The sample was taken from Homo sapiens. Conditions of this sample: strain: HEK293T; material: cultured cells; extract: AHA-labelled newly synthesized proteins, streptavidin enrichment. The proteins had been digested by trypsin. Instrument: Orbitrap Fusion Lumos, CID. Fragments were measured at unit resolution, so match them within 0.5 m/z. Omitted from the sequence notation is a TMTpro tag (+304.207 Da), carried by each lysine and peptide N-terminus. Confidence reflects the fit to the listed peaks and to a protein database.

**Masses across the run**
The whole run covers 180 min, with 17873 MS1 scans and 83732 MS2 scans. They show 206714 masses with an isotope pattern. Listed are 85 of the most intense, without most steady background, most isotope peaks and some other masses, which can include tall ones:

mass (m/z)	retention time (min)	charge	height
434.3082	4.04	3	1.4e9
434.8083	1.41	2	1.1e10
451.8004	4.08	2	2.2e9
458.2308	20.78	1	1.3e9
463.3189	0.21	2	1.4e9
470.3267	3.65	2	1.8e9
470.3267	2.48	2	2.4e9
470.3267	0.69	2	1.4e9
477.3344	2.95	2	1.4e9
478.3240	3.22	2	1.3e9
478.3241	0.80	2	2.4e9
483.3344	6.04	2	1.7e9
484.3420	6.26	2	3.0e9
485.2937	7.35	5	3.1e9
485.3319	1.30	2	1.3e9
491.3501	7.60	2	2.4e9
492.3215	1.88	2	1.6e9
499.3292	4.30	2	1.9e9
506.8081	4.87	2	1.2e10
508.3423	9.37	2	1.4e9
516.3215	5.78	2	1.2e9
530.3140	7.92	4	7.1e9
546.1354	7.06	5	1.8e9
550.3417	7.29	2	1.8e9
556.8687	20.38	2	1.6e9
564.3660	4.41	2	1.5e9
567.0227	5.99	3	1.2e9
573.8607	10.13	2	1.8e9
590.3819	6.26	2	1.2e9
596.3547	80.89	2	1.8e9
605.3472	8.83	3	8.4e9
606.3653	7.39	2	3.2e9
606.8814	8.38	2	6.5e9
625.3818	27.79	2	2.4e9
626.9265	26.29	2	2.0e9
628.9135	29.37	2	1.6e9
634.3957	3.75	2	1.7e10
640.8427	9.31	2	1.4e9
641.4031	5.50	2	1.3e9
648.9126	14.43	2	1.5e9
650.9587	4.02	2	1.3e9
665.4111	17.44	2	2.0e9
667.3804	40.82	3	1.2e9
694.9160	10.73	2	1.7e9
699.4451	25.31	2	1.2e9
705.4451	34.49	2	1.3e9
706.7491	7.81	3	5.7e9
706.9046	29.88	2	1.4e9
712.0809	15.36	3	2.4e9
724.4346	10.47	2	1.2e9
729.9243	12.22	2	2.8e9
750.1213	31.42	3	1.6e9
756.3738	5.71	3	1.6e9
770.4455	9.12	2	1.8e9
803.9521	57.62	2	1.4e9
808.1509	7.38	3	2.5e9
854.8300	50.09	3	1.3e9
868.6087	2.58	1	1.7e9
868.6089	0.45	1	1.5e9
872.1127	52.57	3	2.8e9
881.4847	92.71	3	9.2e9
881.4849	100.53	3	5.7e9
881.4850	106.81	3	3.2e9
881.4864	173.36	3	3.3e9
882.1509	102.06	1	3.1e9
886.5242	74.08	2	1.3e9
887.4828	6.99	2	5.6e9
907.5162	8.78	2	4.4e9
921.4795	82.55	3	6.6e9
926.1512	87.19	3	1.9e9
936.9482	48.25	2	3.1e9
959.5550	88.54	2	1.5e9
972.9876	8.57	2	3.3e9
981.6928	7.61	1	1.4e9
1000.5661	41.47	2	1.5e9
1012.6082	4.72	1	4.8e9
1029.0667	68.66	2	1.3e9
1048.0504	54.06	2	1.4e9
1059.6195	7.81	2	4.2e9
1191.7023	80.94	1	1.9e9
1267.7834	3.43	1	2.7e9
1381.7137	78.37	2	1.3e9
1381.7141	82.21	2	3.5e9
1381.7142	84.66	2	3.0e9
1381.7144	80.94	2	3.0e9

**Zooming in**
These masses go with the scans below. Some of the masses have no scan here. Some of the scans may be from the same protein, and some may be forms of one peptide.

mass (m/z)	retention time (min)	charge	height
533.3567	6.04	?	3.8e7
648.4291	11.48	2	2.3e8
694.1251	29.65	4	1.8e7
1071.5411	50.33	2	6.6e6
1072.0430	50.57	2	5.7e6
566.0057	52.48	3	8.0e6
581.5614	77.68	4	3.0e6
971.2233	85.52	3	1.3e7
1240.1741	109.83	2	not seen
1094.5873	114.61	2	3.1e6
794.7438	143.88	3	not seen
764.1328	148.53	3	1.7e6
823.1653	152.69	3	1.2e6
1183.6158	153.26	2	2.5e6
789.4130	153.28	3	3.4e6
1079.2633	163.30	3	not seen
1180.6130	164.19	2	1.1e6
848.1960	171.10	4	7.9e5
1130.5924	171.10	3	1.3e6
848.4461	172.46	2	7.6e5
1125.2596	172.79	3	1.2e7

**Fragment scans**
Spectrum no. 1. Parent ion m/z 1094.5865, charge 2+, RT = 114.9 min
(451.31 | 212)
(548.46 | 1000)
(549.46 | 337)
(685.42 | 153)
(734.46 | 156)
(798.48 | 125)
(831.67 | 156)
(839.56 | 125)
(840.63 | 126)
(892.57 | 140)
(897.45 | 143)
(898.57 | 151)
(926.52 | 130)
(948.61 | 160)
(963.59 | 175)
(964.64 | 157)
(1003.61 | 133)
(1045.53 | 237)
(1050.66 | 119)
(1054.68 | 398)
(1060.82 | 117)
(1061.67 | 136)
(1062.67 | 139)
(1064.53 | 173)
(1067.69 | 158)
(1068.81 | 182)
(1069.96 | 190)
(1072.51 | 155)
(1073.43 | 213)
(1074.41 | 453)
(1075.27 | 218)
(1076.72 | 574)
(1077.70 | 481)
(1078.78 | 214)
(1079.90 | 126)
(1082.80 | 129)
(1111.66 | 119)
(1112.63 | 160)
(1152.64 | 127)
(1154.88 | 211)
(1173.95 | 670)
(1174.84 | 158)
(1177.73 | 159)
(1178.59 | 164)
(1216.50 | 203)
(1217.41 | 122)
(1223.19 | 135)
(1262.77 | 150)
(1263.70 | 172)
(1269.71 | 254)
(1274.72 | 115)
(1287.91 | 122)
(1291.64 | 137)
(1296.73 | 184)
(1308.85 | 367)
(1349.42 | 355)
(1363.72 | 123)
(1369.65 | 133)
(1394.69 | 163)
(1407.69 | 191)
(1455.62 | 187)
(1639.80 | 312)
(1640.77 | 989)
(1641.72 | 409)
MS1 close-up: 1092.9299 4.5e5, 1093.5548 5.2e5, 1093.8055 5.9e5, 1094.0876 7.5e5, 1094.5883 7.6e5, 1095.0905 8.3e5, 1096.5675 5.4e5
Ion assignments: y1 451.31, y2 548.46, y2 M+1 549.46, b5 892.57, b6 963.59, b7 1076.72, b7 M+1 1077.70, y6 1111.66, b8 1262.77, b11 1639.80
Likeliest peptide: MNTLQAIWMMDPK selected as M+1
Confidence: 0.55
Other candidates: MN[Deamidated]TLQAIWMMDPK 0.05
The 1 Da shift has two readings: isotope or deamidation.
Protein: Heat shock protein 75 kDa, mitochondrial (TRAP1, Q12931), if the peptide is right

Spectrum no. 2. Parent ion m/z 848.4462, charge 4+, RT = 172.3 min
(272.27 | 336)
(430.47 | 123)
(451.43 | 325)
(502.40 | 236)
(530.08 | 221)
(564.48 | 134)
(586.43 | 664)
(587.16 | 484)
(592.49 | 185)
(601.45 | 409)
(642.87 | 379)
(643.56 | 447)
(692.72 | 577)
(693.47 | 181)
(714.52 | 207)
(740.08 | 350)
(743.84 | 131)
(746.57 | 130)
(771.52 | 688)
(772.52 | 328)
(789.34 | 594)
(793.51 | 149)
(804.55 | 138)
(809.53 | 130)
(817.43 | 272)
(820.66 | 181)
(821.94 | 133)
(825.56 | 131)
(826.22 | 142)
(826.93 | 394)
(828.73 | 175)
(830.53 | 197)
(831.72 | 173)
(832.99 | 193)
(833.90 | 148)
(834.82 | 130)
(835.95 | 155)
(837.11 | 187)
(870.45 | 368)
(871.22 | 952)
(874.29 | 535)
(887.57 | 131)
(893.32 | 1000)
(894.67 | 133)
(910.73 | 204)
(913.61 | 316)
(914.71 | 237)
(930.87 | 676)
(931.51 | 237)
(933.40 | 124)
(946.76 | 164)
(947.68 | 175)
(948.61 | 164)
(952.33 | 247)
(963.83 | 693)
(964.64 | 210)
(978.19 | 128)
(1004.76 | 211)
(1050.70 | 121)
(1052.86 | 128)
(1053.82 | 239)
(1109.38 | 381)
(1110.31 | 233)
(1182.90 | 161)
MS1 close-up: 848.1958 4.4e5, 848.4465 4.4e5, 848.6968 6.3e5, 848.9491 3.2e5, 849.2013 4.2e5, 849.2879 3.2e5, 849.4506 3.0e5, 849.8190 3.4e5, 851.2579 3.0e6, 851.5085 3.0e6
Ion assignments: y2 272.27, y4 502.40, a3 564.48, b3 592.49, y5 601.45, y6 714.52, b5 746.57, y7 771.52, y7 M+1 772.52, y8-NH3 825.56, y15²⁺ 826.22, b14²⁺ 870.45, y9 913.61, y9 M+1 914.71, y17²⁺ 946.76, b15²⁺ 952.33, y19²⁺ 1053.82, b18²⁺ 1109.38, b19²⁺ 1182.90
Likeliest peptide: ASEPGLAQLLVDQIYENAM[Oxidation]IAAGLVDDPR selected as M+1
Confidence: 0.85
Other candidates: ASEPGLAQLLVDQIYEN[Deamidated]AM[Oxidation]IAAGLVDDPR 0.10
The 1 Da shift has two readings: isotope or deamidation.
Protein: Heat shock protein 75 kDa, mitochondrial (TRAP1, Q12931)

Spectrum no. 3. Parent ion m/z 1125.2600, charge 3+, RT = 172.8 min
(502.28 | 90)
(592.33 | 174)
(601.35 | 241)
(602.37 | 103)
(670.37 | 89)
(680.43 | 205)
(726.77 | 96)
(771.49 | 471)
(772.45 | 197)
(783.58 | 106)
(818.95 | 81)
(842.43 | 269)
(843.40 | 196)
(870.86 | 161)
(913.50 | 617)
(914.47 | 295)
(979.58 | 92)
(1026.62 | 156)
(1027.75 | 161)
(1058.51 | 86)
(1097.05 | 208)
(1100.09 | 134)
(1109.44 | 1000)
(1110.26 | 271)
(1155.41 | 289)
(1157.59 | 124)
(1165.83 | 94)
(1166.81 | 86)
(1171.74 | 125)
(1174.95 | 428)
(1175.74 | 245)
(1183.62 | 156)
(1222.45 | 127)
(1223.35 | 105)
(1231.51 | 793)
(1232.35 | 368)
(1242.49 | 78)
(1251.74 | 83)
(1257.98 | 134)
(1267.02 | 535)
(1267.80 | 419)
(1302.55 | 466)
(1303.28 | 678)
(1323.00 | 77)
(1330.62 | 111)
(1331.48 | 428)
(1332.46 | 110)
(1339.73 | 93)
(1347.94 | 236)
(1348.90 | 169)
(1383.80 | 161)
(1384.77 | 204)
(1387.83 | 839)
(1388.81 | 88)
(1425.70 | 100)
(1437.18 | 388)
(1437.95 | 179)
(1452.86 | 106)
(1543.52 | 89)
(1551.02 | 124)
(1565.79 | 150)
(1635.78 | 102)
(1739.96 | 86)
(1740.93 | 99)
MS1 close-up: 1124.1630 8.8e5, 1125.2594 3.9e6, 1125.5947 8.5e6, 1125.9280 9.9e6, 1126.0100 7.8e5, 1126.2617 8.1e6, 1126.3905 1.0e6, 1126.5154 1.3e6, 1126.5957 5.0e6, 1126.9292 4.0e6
Ion assignments: y4 502.28, b3 592.33, y5 601.35, y5 M+1 602.37, y7 771.49, y7 M+1 772.45, y8 842.43, b14²⁺ 870.86, y9 913.50, y9 M+1 914.47, y10 1026.62, b8 1058.51, b18-H2O²⁺ 1100.09, b18²⁺ 1109.44, y11 1157.59, b19-H2O²⁺ 1165.83, b9 1171.74, b19²⁺ 1174.95, b20-H2O²⁺ or y22²⁺ 1222.45, b20²⁺ 1231.51, b21-H2O²⁺ or y23²⁺ 1257.98, b21²⁺ 1267.02, b22²⁺ 1302.55, b23²⁺ 1330.62, b11 1383.80, b25²⁺ 1437.18, b14 1739.96, b14 M+1 1740.93
Likeliest peptide: ASEPGLAQLLVDQIYENAMIAAGLVDDPR
Confidence: 0.99
Protein: Heat shock protein 75 kDa, mitochondrial (TRAP1, Q12931)

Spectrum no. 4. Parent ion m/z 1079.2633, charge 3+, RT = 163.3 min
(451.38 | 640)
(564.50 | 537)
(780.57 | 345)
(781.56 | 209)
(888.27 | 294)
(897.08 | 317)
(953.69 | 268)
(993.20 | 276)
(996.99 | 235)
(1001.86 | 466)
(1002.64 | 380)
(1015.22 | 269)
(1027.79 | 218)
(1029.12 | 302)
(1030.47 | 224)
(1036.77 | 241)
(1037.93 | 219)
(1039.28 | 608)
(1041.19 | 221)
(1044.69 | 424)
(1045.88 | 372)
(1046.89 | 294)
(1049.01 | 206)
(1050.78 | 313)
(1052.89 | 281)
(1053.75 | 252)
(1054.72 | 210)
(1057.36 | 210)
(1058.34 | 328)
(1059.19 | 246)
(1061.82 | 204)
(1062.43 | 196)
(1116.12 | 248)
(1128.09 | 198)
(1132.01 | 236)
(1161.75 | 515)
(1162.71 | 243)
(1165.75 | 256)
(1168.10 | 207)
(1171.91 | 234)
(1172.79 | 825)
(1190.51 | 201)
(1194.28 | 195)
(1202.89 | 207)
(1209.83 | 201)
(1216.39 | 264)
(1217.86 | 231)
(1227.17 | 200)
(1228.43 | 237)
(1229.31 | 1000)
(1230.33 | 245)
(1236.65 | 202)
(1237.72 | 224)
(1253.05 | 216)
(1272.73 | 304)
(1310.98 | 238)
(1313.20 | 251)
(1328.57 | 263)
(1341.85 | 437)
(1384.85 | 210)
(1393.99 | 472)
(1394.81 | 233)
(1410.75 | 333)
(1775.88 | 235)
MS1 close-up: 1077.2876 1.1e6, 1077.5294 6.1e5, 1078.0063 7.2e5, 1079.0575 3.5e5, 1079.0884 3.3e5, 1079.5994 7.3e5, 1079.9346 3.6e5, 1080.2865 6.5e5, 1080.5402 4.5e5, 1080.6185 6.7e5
Ion assignments: y1 451.38, y2 564.50, y4 780.57, b14²⁺ 888.27, b16²⁺ 1001.86, b7 1044.69, b17²⁺ 1058.34, y8-NH3 1217.86
Likeliest peptide: LLGELDVGDSEENVQVLDLLSELK
Confidence: 0.60
Protein: HAUS augmin-like complex subunit 8 (HAUS8, Q9BT25), if the peptide is right

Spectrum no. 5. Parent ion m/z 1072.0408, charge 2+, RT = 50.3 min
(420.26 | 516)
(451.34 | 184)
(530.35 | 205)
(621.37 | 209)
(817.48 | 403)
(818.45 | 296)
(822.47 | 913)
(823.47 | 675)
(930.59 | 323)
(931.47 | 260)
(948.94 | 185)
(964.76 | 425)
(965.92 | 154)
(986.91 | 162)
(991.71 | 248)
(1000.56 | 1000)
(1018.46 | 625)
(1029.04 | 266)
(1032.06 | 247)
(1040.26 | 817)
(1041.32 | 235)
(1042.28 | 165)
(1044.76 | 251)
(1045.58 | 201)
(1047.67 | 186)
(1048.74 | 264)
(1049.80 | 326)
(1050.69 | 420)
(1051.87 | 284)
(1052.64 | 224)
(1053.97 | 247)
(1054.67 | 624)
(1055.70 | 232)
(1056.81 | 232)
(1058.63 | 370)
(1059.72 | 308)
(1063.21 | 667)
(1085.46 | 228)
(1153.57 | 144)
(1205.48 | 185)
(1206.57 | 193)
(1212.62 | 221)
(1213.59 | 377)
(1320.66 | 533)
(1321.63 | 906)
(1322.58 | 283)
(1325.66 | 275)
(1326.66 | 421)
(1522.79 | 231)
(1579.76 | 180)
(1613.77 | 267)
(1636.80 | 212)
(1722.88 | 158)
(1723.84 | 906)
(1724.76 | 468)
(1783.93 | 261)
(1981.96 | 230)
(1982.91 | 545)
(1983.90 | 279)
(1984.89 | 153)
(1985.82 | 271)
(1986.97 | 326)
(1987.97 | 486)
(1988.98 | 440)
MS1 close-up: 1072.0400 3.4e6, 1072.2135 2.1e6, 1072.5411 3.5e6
Ion assignments: b1 420.26, y5 530.35, b4 621.37, b6 817.48, y7 822.47, b7 930.59, p-H2O²⁺ 1063.21, b9 1206.57, y10 1213.59, b10 1321.63, b10 M+1 1322.58, y11 1326.66, y13 1522.79, y14 1579.76, b12 1613.77, y15 1636.80, y16 1723.84, y16 M+1 1724.76, b14 1783.93
Likeliest peptide: DSGGPVLQ[Deamidated]FDYEAVANR
Confidence: 0.30
Protein: Ribosomal RNA processing protein 1 homolog A (RRP1, P56182), if the peptide is right

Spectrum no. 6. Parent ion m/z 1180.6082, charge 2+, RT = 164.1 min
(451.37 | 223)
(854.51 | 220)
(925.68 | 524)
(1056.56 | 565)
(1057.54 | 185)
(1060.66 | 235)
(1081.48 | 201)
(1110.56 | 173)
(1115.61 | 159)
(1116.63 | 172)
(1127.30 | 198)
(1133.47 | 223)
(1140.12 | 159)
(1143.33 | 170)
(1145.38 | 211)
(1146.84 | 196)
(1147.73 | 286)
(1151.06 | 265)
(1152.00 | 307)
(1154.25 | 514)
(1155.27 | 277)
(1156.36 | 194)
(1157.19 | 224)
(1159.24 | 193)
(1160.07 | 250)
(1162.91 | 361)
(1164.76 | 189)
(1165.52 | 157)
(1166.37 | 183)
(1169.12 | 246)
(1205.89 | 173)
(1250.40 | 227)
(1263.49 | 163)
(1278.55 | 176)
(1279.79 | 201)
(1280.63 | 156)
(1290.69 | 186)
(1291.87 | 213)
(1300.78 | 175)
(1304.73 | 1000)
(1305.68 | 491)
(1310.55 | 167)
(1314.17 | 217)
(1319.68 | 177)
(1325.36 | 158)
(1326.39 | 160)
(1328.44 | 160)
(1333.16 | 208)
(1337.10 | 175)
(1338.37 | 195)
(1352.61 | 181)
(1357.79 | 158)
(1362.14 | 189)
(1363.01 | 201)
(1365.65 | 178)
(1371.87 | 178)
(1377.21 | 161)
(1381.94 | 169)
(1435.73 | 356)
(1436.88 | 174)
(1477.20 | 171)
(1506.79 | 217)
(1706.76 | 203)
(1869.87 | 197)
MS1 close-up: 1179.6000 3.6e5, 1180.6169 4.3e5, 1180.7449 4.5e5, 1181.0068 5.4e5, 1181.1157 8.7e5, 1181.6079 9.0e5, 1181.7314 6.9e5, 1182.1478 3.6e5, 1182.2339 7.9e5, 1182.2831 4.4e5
Ion assignments: b4 854.51, b5 925.68, b6 1056.56, b6 M+1 1057.54, y9 1060.66, b8 1300.78, y11 1304.73, y11 M+1 1305.68, y12 1435.73, y12 M+1 1436.88, y13 1506.79, y15 1706.76, y16 1869.87
Likeliest peptide: WYAEAMPFPLNFFLPGR
Confidence: 0.90
Protein: Metaxin-1 (MTX1, Q13505)

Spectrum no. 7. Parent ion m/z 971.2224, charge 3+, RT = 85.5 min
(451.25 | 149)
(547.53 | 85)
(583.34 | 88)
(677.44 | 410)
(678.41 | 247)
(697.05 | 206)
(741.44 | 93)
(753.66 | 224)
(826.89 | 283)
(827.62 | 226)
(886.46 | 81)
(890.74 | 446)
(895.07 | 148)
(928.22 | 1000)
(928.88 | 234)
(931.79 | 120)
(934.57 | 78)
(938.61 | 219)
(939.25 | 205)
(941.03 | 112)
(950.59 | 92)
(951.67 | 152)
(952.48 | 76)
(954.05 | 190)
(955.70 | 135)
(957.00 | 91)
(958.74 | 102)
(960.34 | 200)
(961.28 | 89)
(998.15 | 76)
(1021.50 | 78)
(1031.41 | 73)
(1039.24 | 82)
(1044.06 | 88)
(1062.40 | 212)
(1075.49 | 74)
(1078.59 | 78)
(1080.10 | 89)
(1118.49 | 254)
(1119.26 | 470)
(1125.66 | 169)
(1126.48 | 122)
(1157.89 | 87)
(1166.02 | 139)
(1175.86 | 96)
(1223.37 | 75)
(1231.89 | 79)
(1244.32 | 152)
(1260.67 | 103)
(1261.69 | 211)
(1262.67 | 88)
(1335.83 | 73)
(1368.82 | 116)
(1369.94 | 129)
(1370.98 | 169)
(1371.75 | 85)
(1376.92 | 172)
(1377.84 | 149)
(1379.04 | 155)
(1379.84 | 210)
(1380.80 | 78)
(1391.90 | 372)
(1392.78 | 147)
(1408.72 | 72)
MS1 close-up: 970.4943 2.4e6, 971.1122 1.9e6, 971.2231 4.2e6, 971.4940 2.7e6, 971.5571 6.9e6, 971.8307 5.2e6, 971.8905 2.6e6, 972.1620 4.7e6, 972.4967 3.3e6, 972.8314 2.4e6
Ion assignments: y1 451.25, b4²⁺ 547.53, y3 677.44, b10²⁺ 826.89, a3 950.59, y16²⁺ 1031.41, b15²⁺ 1118.49, b16-H2O²⁺ 1157.89, y8 1260.67, b8 1391.90, b8 M+1 1392.78
Likeliest peptide: KLQDLAGGIFPEDEIPEK
Confidence: 0.90
Protein: Ribosomal RNA processing protein 1 homolog A (RRP1, P56182)

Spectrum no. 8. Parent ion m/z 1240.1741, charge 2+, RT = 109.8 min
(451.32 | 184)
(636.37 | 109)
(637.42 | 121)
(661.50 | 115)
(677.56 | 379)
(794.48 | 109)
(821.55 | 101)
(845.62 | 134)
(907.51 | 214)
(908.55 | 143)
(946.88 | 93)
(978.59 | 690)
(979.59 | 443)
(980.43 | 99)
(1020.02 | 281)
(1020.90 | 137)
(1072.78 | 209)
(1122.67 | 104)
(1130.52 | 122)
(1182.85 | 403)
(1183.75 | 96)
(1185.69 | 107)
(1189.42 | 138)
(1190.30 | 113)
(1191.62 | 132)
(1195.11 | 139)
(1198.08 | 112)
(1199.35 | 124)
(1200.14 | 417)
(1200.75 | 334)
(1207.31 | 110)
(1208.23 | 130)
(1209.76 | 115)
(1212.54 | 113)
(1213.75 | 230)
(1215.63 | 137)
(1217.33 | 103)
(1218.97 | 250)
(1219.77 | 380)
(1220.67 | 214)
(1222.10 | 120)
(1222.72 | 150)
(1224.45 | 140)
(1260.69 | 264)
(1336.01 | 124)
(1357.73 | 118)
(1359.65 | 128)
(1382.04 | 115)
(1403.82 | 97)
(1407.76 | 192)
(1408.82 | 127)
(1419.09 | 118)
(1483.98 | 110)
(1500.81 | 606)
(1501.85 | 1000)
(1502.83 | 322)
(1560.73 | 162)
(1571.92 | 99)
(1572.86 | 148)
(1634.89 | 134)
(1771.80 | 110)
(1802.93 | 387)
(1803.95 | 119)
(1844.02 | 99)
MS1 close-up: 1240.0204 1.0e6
Relative to scan 7, this peptide measures about 432.31 Da lighter. Recurring here: scan 7's y1, y3 and y8.
Ion assignments: y1 451.32, b3 661.50, y3 677.56, b5 845.62, b8 1072.78, b9 1219.77, b9 M+1 1220.67, y8 1260.69, y9 1407.76, y9 M+1 1408.82, y12 1634.89, b14 1802.93, b14 M+1 1803.95
Likeliest peptide: LQDLAGGIFPEDEIPEK
Confidence: 0.90
Protein: Ribosomal RNA processing protein 1 homolog A (RRP1, P56182)

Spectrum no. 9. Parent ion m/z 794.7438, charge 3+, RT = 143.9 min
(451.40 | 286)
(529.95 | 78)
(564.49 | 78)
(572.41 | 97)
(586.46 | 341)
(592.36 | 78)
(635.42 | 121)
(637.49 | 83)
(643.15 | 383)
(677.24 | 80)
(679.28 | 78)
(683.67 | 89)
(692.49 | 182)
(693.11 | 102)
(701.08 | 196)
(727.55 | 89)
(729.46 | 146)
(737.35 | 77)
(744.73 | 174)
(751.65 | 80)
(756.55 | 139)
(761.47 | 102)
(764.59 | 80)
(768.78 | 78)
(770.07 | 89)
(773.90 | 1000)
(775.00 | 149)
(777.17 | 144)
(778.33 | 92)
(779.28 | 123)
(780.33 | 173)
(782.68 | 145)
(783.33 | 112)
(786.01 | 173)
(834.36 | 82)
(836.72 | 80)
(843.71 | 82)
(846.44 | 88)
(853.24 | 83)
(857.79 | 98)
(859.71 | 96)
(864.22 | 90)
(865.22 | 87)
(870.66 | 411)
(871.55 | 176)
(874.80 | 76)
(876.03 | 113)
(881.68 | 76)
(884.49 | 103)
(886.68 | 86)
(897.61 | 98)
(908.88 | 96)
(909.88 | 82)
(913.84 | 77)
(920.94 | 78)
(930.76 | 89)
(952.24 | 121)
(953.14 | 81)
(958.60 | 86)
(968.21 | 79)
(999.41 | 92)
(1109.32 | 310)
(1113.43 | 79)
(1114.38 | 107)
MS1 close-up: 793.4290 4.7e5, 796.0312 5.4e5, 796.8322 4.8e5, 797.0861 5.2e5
Relative to scan 3, this peptide measures about 991.55 Da lighter. Recurring here: that scan's b3, b14²⁺ and b18²⁺.
Ion assignments: a3 564.49, b9²⁺ 586.46, b3 592.36, b10²⁺ or y5 643.15, b11-H2O²⁺ 683.67, b11²⁺ 692.49, y6 756.55, b6 859.71, b14²⁺ 870.66, y7 884.49, b7 930.76, b15²⁺ 952.24, y8 999.41, b18²⁺ 1109.32
Likeliest peptide: ASEPGLAQLLVDQIYENAM[Oxidation]
Confidence: 0.90
Protein: Heat shock protein 75 kDa, mitochondrial (TRAP1, Q12931)

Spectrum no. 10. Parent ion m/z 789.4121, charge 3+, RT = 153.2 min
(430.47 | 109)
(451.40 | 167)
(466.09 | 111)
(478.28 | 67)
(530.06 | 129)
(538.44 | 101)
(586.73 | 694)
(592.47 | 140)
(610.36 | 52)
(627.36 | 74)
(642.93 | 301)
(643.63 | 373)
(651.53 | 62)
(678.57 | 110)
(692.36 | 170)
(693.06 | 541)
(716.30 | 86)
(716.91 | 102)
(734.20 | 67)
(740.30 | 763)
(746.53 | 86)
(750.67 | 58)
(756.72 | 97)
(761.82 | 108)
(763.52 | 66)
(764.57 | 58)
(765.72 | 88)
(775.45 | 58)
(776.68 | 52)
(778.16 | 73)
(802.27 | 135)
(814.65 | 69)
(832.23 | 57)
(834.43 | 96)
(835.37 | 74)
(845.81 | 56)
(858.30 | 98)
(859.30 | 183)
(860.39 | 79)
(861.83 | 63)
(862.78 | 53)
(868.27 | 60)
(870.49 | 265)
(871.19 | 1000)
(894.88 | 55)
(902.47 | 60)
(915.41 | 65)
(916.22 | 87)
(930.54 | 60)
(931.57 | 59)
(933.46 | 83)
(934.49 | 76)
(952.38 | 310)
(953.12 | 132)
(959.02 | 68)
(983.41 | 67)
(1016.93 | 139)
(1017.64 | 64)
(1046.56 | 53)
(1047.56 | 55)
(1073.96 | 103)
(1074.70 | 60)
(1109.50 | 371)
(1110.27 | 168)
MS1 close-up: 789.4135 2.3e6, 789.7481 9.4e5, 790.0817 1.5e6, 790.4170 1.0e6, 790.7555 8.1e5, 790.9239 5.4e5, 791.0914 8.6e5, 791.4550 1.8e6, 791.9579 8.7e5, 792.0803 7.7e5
Relative to scan 9, the neutral mass is about 16.00 Da lighter. The peaks in common include that scan's b3, b6, b7, b9²⁺, b11²⁺, b14²⁺, b15²⁺ and b18²⁺. Moved by the same mass: scan 9's y6 to 740.30, y7 to 868.27, y8 to 983.41.
Ion assignments: b6²⁺ 430.47, b9²⁺ 586.73, b3 592.47, y5 627.36, b10²⁺ 642.93, b11²⁺ 692.36, y6 740.30, b5 746.53, b6 859.30, b6 M+1 860.39, y7 868.27, b14²⁺ 870.49, b7 930.54, b15²⁺ 952.38, y8 983.41, b16²⁺ 1016.93, b17²⁺ 1073.96, b18²⁺ 1109.50
Likeliest peptide: ASEPGLAQLLVDQIYENAM
Confidence: 0.90
Protein: Heat shock protein 75 kDa, mitochondrial (TRAP1, Q12931)

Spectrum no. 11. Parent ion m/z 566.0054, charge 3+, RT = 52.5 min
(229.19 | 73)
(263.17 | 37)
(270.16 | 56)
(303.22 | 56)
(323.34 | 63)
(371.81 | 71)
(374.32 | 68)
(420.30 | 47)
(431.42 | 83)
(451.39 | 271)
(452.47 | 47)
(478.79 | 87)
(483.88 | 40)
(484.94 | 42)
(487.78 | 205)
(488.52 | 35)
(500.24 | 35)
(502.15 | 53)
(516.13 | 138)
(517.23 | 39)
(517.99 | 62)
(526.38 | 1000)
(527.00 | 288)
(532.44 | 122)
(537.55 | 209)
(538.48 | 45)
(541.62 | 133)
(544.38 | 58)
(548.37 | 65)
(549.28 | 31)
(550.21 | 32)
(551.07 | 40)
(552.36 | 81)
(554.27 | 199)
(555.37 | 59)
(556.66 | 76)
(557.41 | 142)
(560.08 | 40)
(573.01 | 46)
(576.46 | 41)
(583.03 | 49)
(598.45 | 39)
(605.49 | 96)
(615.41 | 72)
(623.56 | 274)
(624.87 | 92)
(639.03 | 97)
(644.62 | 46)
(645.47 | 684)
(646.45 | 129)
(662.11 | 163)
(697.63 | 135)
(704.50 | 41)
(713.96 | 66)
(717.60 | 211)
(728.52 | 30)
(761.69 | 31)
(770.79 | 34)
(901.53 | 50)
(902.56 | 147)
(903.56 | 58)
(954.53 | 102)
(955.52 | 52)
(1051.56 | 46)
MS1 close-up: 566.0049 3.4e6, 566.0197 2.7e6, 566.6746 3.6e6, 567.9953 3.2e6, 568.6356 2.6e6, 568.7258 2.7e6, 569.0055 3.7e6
Ion assignments: y2 303.22, y3 374.32, b6²⁺ 484.94, y9²⁺ 526.38, b2 532.44, b7²⁺ 541.62, y10²⁺ 583.03, b8²⁺ 605.49, y5 615.41, b3 645.47, b3 M+1 646.45, b9²⁺ 662.11, b10²⁺ 697.63, y6 728.52, b11²⁺ 761.69, y8 954.53, y8 M+1 955.52, y9 1051.56
Likeliest peptide: VQLPPEIQLAQR
Confidence: 0.99
Protein: Ribosomal RNA processing protein 1 homolog A (RRP1, P56182)

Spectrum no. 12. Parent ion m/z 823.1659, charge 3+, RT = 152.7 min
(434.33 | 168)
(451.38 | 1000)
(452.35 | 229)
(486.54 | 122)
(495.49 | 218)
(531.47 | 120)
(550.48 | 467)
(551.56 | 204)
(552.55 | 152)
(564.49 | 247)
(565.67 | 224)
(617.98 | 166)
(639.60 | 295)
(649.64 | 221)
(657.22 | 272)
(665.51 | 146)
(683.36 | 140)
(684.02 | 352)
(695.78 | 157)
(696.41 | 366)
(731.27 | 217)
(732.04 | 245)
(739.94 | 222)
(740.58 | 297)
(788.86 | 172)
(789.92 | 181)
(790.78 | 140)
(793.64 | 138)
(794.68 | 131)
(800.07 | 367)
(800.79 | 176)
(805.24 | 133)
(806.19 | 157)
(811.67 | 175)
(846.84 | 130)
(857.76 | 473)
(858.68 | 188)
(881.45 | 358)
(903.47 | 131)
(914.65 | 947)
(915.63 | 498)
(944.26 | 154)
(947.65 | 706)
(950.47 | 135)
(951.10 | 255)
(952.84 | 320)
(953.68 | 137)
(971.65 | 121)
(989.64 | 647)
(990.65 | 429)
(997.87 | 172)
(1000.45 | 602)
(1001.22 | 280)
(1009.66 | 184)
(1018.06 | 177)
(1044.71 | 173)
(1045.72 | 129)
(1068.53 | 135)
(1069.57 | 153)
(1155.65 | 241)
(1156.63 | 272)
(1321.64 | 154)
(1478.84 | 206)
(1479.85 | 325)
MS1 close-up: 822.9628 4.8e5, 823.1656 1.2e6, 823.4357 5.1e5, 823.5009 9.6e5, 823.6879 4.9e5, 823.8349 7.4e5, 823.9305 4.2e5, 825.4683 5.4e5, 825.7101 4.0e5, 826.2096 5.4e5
Ion assignments: y1-NH3 434.33, y1 451.38, y1 M+1 452.35, y6²⁺ 495.49, b2 531.47, y2 564.49, b9-H2O²⁺ 617.98, y9²⁺ 657.22, y3 665.51, b10²⁺ 683.36, b11²⁺ 739.94, b12²⁺ 788.86, y4 793.64, b6-H2O 903.47, b15²⁺ 952.84, y6-H2O 971.65, y6 989.64, y6 M+1 990.65, b16-H2O²⁺ 1000.45, b7 1068.53, b8 1155.65, b11 1478.84
Likeliest peptide: LLFGEGFSPLLPVQTIK
Confidence: 0.99
Protein: Forkhead box protein M1 (FOXM1, Q08050)

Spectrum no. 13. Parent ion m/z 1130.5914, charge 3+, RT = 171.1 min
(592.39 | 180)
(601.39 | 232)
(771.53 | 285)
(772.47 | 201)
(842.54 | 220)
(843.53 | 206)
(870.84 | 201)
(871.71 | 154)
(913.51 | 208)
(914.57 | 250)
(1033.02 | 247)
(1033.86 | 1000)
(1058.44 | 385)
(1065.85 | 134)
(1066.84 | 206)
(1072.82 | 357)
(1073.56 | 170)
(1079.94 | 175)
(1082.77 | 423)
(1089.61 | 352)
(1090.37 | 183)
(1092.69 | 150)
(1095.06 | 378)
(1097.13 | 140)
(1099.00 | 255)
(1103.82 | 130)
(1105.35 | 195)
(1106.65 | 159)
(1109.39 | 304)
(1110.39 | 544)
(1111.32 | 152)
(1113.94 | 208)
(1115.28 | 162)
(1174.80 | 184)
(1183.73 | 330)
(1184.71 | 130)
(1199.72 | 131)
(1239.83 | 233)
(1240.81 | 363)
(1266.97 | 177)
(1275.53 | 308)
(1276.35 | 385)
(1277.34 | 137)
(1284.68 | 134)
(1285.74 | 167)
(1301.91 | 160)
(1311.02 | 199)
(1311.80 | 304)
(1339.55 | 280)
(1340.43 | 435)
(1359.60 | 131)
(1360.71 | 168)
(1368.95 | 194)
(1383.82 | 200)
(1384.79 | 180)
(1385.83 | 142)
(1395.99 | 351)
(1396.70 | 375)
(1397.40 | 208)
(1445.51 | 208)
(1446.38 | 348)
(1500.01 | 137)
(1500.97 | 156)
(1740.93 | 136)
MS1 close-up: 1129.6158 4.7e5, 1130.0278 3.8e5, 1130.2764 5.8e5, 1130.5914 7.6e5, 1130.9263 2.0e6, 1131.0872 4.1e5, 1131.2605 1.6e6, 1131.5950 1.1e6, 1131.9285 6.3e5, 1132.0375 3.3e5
Against scan 3, this peptide measures about 15.99 Da heavier. Recurring here: that scan's b8, b11, b14²⁺, b18²⁺, y5, y7, y8 and y9.
Ion assignments: b3 592.39, y5 601.39, y7 771.53, y8 842.54, b14²⁺ 870.84, y9 913.51, b8 1058.44, b17²⁺ 1073.56, b18²⁺ 1109.39, y20²⁺ 1110.39, b10 1284.68, b11 1383.82, b11 M+1 1384.79
Likeliest peptide: ASEPGLAQLLVDQIYENAM[Oxidation]IAAGLVDDPR
Confidence: 0.90
Protein: Heat shock protein 75 kDa, mitochondrial (TRAP1, Q12931)

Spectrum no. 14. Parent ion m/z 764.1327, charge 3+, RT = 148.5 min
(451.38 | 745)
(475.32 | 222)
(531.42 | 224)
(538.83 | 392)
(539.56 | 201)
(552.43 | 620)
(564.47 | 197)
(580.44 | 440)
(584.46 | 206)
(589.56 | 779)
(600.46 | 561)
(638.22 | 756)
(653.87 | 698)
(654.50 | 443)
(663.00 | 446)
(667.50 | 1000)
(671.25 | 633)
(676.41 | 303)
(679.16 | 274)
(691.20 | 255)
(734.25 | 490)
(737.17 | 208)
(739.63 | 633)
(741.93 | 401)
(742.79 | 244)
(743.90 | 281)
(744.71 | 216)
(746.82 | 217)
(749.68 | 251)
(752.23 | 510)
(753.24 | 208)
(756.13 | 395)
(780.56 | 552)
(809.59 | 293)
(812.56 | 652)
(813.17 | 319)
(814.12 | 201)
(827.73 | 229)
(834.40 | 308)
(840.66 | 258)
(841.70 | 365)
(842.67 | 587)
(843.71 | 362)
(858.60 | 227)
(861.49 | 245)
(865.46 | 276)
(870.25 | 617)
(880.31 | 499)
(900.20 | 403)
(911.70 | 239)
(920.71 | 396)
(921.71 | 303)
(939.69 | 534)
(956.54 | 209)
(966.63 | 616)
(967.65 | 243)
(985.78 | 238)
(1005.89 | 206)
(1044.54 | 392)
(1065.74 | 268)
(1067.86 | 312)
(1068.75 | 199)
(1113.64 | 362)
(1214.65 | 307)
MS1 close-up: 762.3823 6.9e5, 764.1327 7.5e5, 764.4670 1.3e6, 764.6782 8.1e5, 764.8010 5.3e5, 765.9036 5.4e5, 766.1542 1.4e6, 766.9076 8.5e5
Ion assignments: y1 451.38, b2 531.42, b7²⁺ 538.83, y2 552.43, b8²⁺ 589.56, a3 600.46, b9²⁺ 663.00, y3 667.50, y8²⁺ 676.41, b10²⁺ 756.13, y4 780.56, b11²⁺ 812.56, b5 840.66, b12²⁺ 870.25, a6 or b13-H2O²⁺ 911.70, b13²⁺ 920.71, b6 939.69, y5 966.63, y5 M+1 967.65, y6 1113.64, y7 1214.65
Likeliest peptide: LLPVLVHTFWIDTK
Confidence: 0.99
Protein: Metaxin-1 (MTX1, Q13505)

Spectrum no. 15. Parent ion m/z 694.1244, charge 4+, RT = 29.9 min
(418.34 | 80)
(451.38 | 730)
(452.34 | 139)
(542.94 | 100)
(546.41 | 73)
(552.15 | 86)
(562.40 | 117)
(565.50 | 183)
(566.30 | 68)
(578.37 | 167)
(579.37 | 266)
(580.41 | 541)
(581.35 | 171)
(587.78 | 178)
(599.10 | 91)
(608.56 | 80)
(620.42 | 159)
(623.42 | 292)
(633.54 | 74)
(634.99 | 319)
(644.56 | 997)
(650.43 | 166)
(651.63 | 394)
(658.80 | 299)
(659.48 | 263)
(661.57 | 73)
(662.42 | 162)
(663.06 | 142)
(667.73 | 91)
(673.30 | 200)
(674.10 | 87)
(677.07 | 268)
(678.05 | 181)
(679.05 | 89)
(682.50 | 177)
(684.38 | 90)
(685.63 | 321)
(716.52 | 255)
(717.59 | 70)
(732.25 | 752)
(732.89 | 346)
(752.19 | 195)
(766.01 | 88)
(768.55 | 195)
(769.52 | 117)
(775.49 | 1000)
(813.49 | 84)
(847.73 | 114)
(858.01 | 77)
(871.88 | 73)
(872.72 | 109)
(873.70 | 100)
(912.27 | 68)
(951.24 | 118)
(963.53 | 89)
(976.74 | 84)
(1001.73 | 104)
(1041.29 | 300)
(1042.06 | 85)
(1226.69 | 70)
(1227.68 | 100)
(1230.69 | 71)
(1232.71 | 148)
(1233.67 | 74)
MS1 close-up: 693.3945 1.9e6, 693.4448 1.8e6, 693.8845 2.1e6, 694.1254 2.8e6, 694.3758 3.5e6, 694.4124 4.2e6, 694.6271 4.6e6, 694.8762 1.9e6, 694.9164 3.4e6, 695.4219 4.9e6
Ion assignments: b1 418.34, y1 451.38, y1 M+1 452.34, b2 546.41, y2-H2O 562.40, y2 580.41, y2 M+1 581.35, b8²⁺ 599.10, b13³⁺ 608.56, b14³⁺ 651.63, b3 659.48, y8²⁺ 663.06, b9²⁺ 677.07, b10-H2O²⁺ 716.52, b16³⁺ 732.25, b17³⁺ 775.49, b12²⁺ 847.73, y11²⁺ 858.01, b13²⁺ 912.27, y13²⁺ 951.24, b14²⁺ 976.74, y14²⁺ 1001.73, b15²⁺ 1041.29
Likeliest peptide: LQLLTGEHRPEDEEELEK
Confidence: 0.99
Protein: Metaxin-1 (MTX1, Q13505)

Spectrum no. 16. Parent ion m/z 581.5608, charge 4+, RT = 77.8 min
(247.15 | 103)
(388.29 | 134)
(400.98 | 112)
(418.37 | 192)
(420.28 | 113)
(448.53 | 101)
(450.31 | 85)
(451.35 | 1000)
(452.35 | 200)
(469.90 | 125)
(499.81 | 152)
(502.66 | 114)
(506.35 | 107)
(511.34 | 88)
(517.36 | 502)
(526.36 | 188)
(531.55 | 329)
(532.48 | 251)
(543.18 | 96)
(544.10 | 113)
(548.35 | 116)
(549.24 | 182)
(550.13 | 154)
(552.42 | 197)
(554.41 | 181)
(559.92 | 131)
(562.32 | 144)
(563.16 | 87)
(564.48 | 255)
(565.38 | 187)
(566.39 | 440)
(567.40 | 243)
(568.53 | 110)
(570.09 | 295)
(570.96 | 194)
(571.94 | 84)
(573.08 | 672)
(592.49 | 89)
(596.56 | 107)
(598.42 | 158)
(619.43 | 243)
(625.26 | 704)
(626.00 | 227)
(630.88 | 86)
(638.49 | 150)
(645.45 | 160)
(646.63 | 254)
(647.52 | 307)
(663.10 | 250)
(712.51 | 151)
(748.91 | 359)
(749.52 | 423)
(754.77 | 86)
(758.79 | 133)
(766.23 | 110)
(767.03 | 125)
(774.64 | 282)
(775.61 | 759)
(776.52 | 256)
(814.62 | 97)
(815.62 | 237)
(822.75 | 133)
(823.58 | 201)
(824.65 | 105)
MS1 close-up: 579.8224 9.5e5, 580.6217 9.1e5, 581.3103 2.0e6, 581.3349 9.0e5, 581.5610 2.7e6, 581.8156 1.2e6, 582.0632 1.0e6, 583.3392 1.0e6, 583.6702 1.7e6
Ion assignments: no ion series assigned
Likeliest peptide: none found

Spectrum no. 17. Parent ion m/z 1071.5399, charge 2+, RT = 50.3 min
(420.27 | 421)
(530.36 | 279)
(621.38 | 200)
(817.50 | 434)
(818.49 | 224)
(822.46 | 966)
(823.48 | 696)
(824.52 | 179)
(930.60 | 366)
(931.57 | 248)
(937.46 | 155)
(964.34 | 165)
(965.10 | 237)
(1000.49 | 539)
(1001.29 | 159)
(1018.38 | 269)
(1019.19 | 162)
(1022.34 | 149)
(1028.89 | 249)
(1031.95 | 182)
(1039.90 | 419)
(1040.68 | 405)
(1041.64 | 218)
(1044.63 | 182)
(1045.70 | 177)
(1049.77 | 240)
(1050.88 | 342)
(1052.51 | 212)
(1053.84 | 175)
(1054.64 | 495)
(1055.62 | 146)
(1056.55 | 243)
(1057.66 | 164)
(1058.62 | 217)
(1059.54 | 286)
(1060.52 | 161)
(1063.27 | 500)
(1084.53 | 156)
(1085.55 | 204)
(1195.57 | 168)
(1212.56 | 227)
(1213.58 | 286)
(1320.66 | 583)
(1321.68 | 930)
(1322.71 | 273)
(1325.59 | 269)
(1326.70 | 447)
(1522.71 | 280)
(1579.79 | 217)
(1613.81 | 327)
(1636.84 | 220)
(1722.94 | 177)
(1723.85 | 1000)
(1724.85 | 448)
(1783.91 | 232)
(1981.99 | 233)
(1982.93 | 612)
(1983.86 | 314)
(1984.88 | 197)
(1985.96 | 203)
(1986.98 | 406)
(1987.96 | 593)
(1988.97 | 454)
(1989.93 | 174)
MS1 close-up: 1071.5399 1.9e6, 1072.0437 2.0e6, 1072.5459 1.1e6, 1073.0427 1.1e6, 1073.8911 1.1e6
Ion assignments: b1 420.27, y5 530.36, b4 621.38, b6 817.50, y7 822.46, b7 930.60, b7 M+1 931.57, y8 937.46, b8 1058.62, y9 1084.53, y10-NH3 1195.57, y10 1212.56, b10 1320.66, y11 1325.59, y16 1722.94
Likeliest peptide: DSGGPVLQFDYEAVANR
Confidence: 0.99
Protein: Ribosomal RNA processing protein 1 homolog A (RRP1, P56182)

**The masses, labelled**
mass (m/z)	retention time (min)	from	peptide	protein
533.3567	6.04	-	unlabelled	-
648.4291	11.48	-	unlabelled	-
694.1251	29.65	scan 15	LQLLTGEHRPEDEEELEK	MTX1
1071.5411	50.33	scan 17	DSGGPVLQFDYEAVANR	RRP1
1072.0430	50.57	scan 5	DSGGPVLQ[Deamidated]FDYEAVANR (only a guess)	RRP1, if the peptide is right
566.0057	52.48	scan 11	VQLPPEIQLAQR	RRP1
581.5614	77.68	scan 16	unlabelled	-
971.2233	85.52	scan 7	KLQDLAGGIFPEDEIPEK	RRP1
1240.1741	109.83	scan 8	LQDLAGGIFPEDEIPEK	RRP1
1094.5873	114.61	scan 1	MNTLQAIWMMDPK selected as M+1 (uncertain)	TRAP1, if the peptide is right
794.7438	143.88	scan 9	ASEPGLAQLLVDQIYENAM[Oxidation]	TRAP1
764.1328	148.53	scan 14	LLPVLVHTFWIDTK	MTX1
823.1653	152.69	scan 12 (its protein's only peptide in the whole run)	LLFGEGFSPLLPVQTIK	FOXM1 (rests on one peptide)
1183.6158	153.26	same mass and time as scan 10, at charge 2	ASEPGLAQLLVDQIYENAM	TRAP1
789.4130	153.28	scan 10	ASEPGLAQLLVDQIYENAM	TRAP1
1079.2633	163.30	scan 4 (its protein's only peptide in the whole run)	LLGELDVGDSEENVQVLDLLSELK (uncertain)	HAUS8, if the peptide is right (rests on one peptide)
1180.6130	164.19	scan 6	WYAEAMPFPLNFFLPGR	MTX1
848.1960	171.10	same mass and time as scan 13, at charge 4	ASEPGLAQLLVDQIYENAM[Oxidation]IAAGLVDDPR	TRAP1
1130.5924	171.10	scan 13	ASEPGLAQLLVDQIYENAM[Oxidation]IAAGLVDDPR	TRAP1
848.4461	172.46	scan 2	ASEPGLAQLLVDQIYENAM[Oxidation]IAAGLVDDPR selected as M+1	TRAP1
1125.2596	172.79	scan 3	ASEPGLAQLLVDQIYENAMIAAGLVDDPR	TRAP1

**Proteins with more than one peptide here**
- Scans 2, 3, 9, 10 and 13: 2 peptides of Heat shock protein 75 kDa, mitochondrial (TRAP1, Q12931). These scans cover residues 659-687 of its 704 residues. Scan 1 may belong here too.
- Scans 6, 14 and 15: 3 peptides of Metaxin-1 (MTX1, Q13505). These scans cover residues 253-266, 275-291 and 300-317 of its 466 residues.
- Scans 7, 8, 11 and 17: 4 peptides of Ribosomal RNA processing protein 1 homolog A (RRP1, P56182). These scans cover residues 5-16, 290-306 and 330-347 of its 461 residues. Scan 5 may belong here too.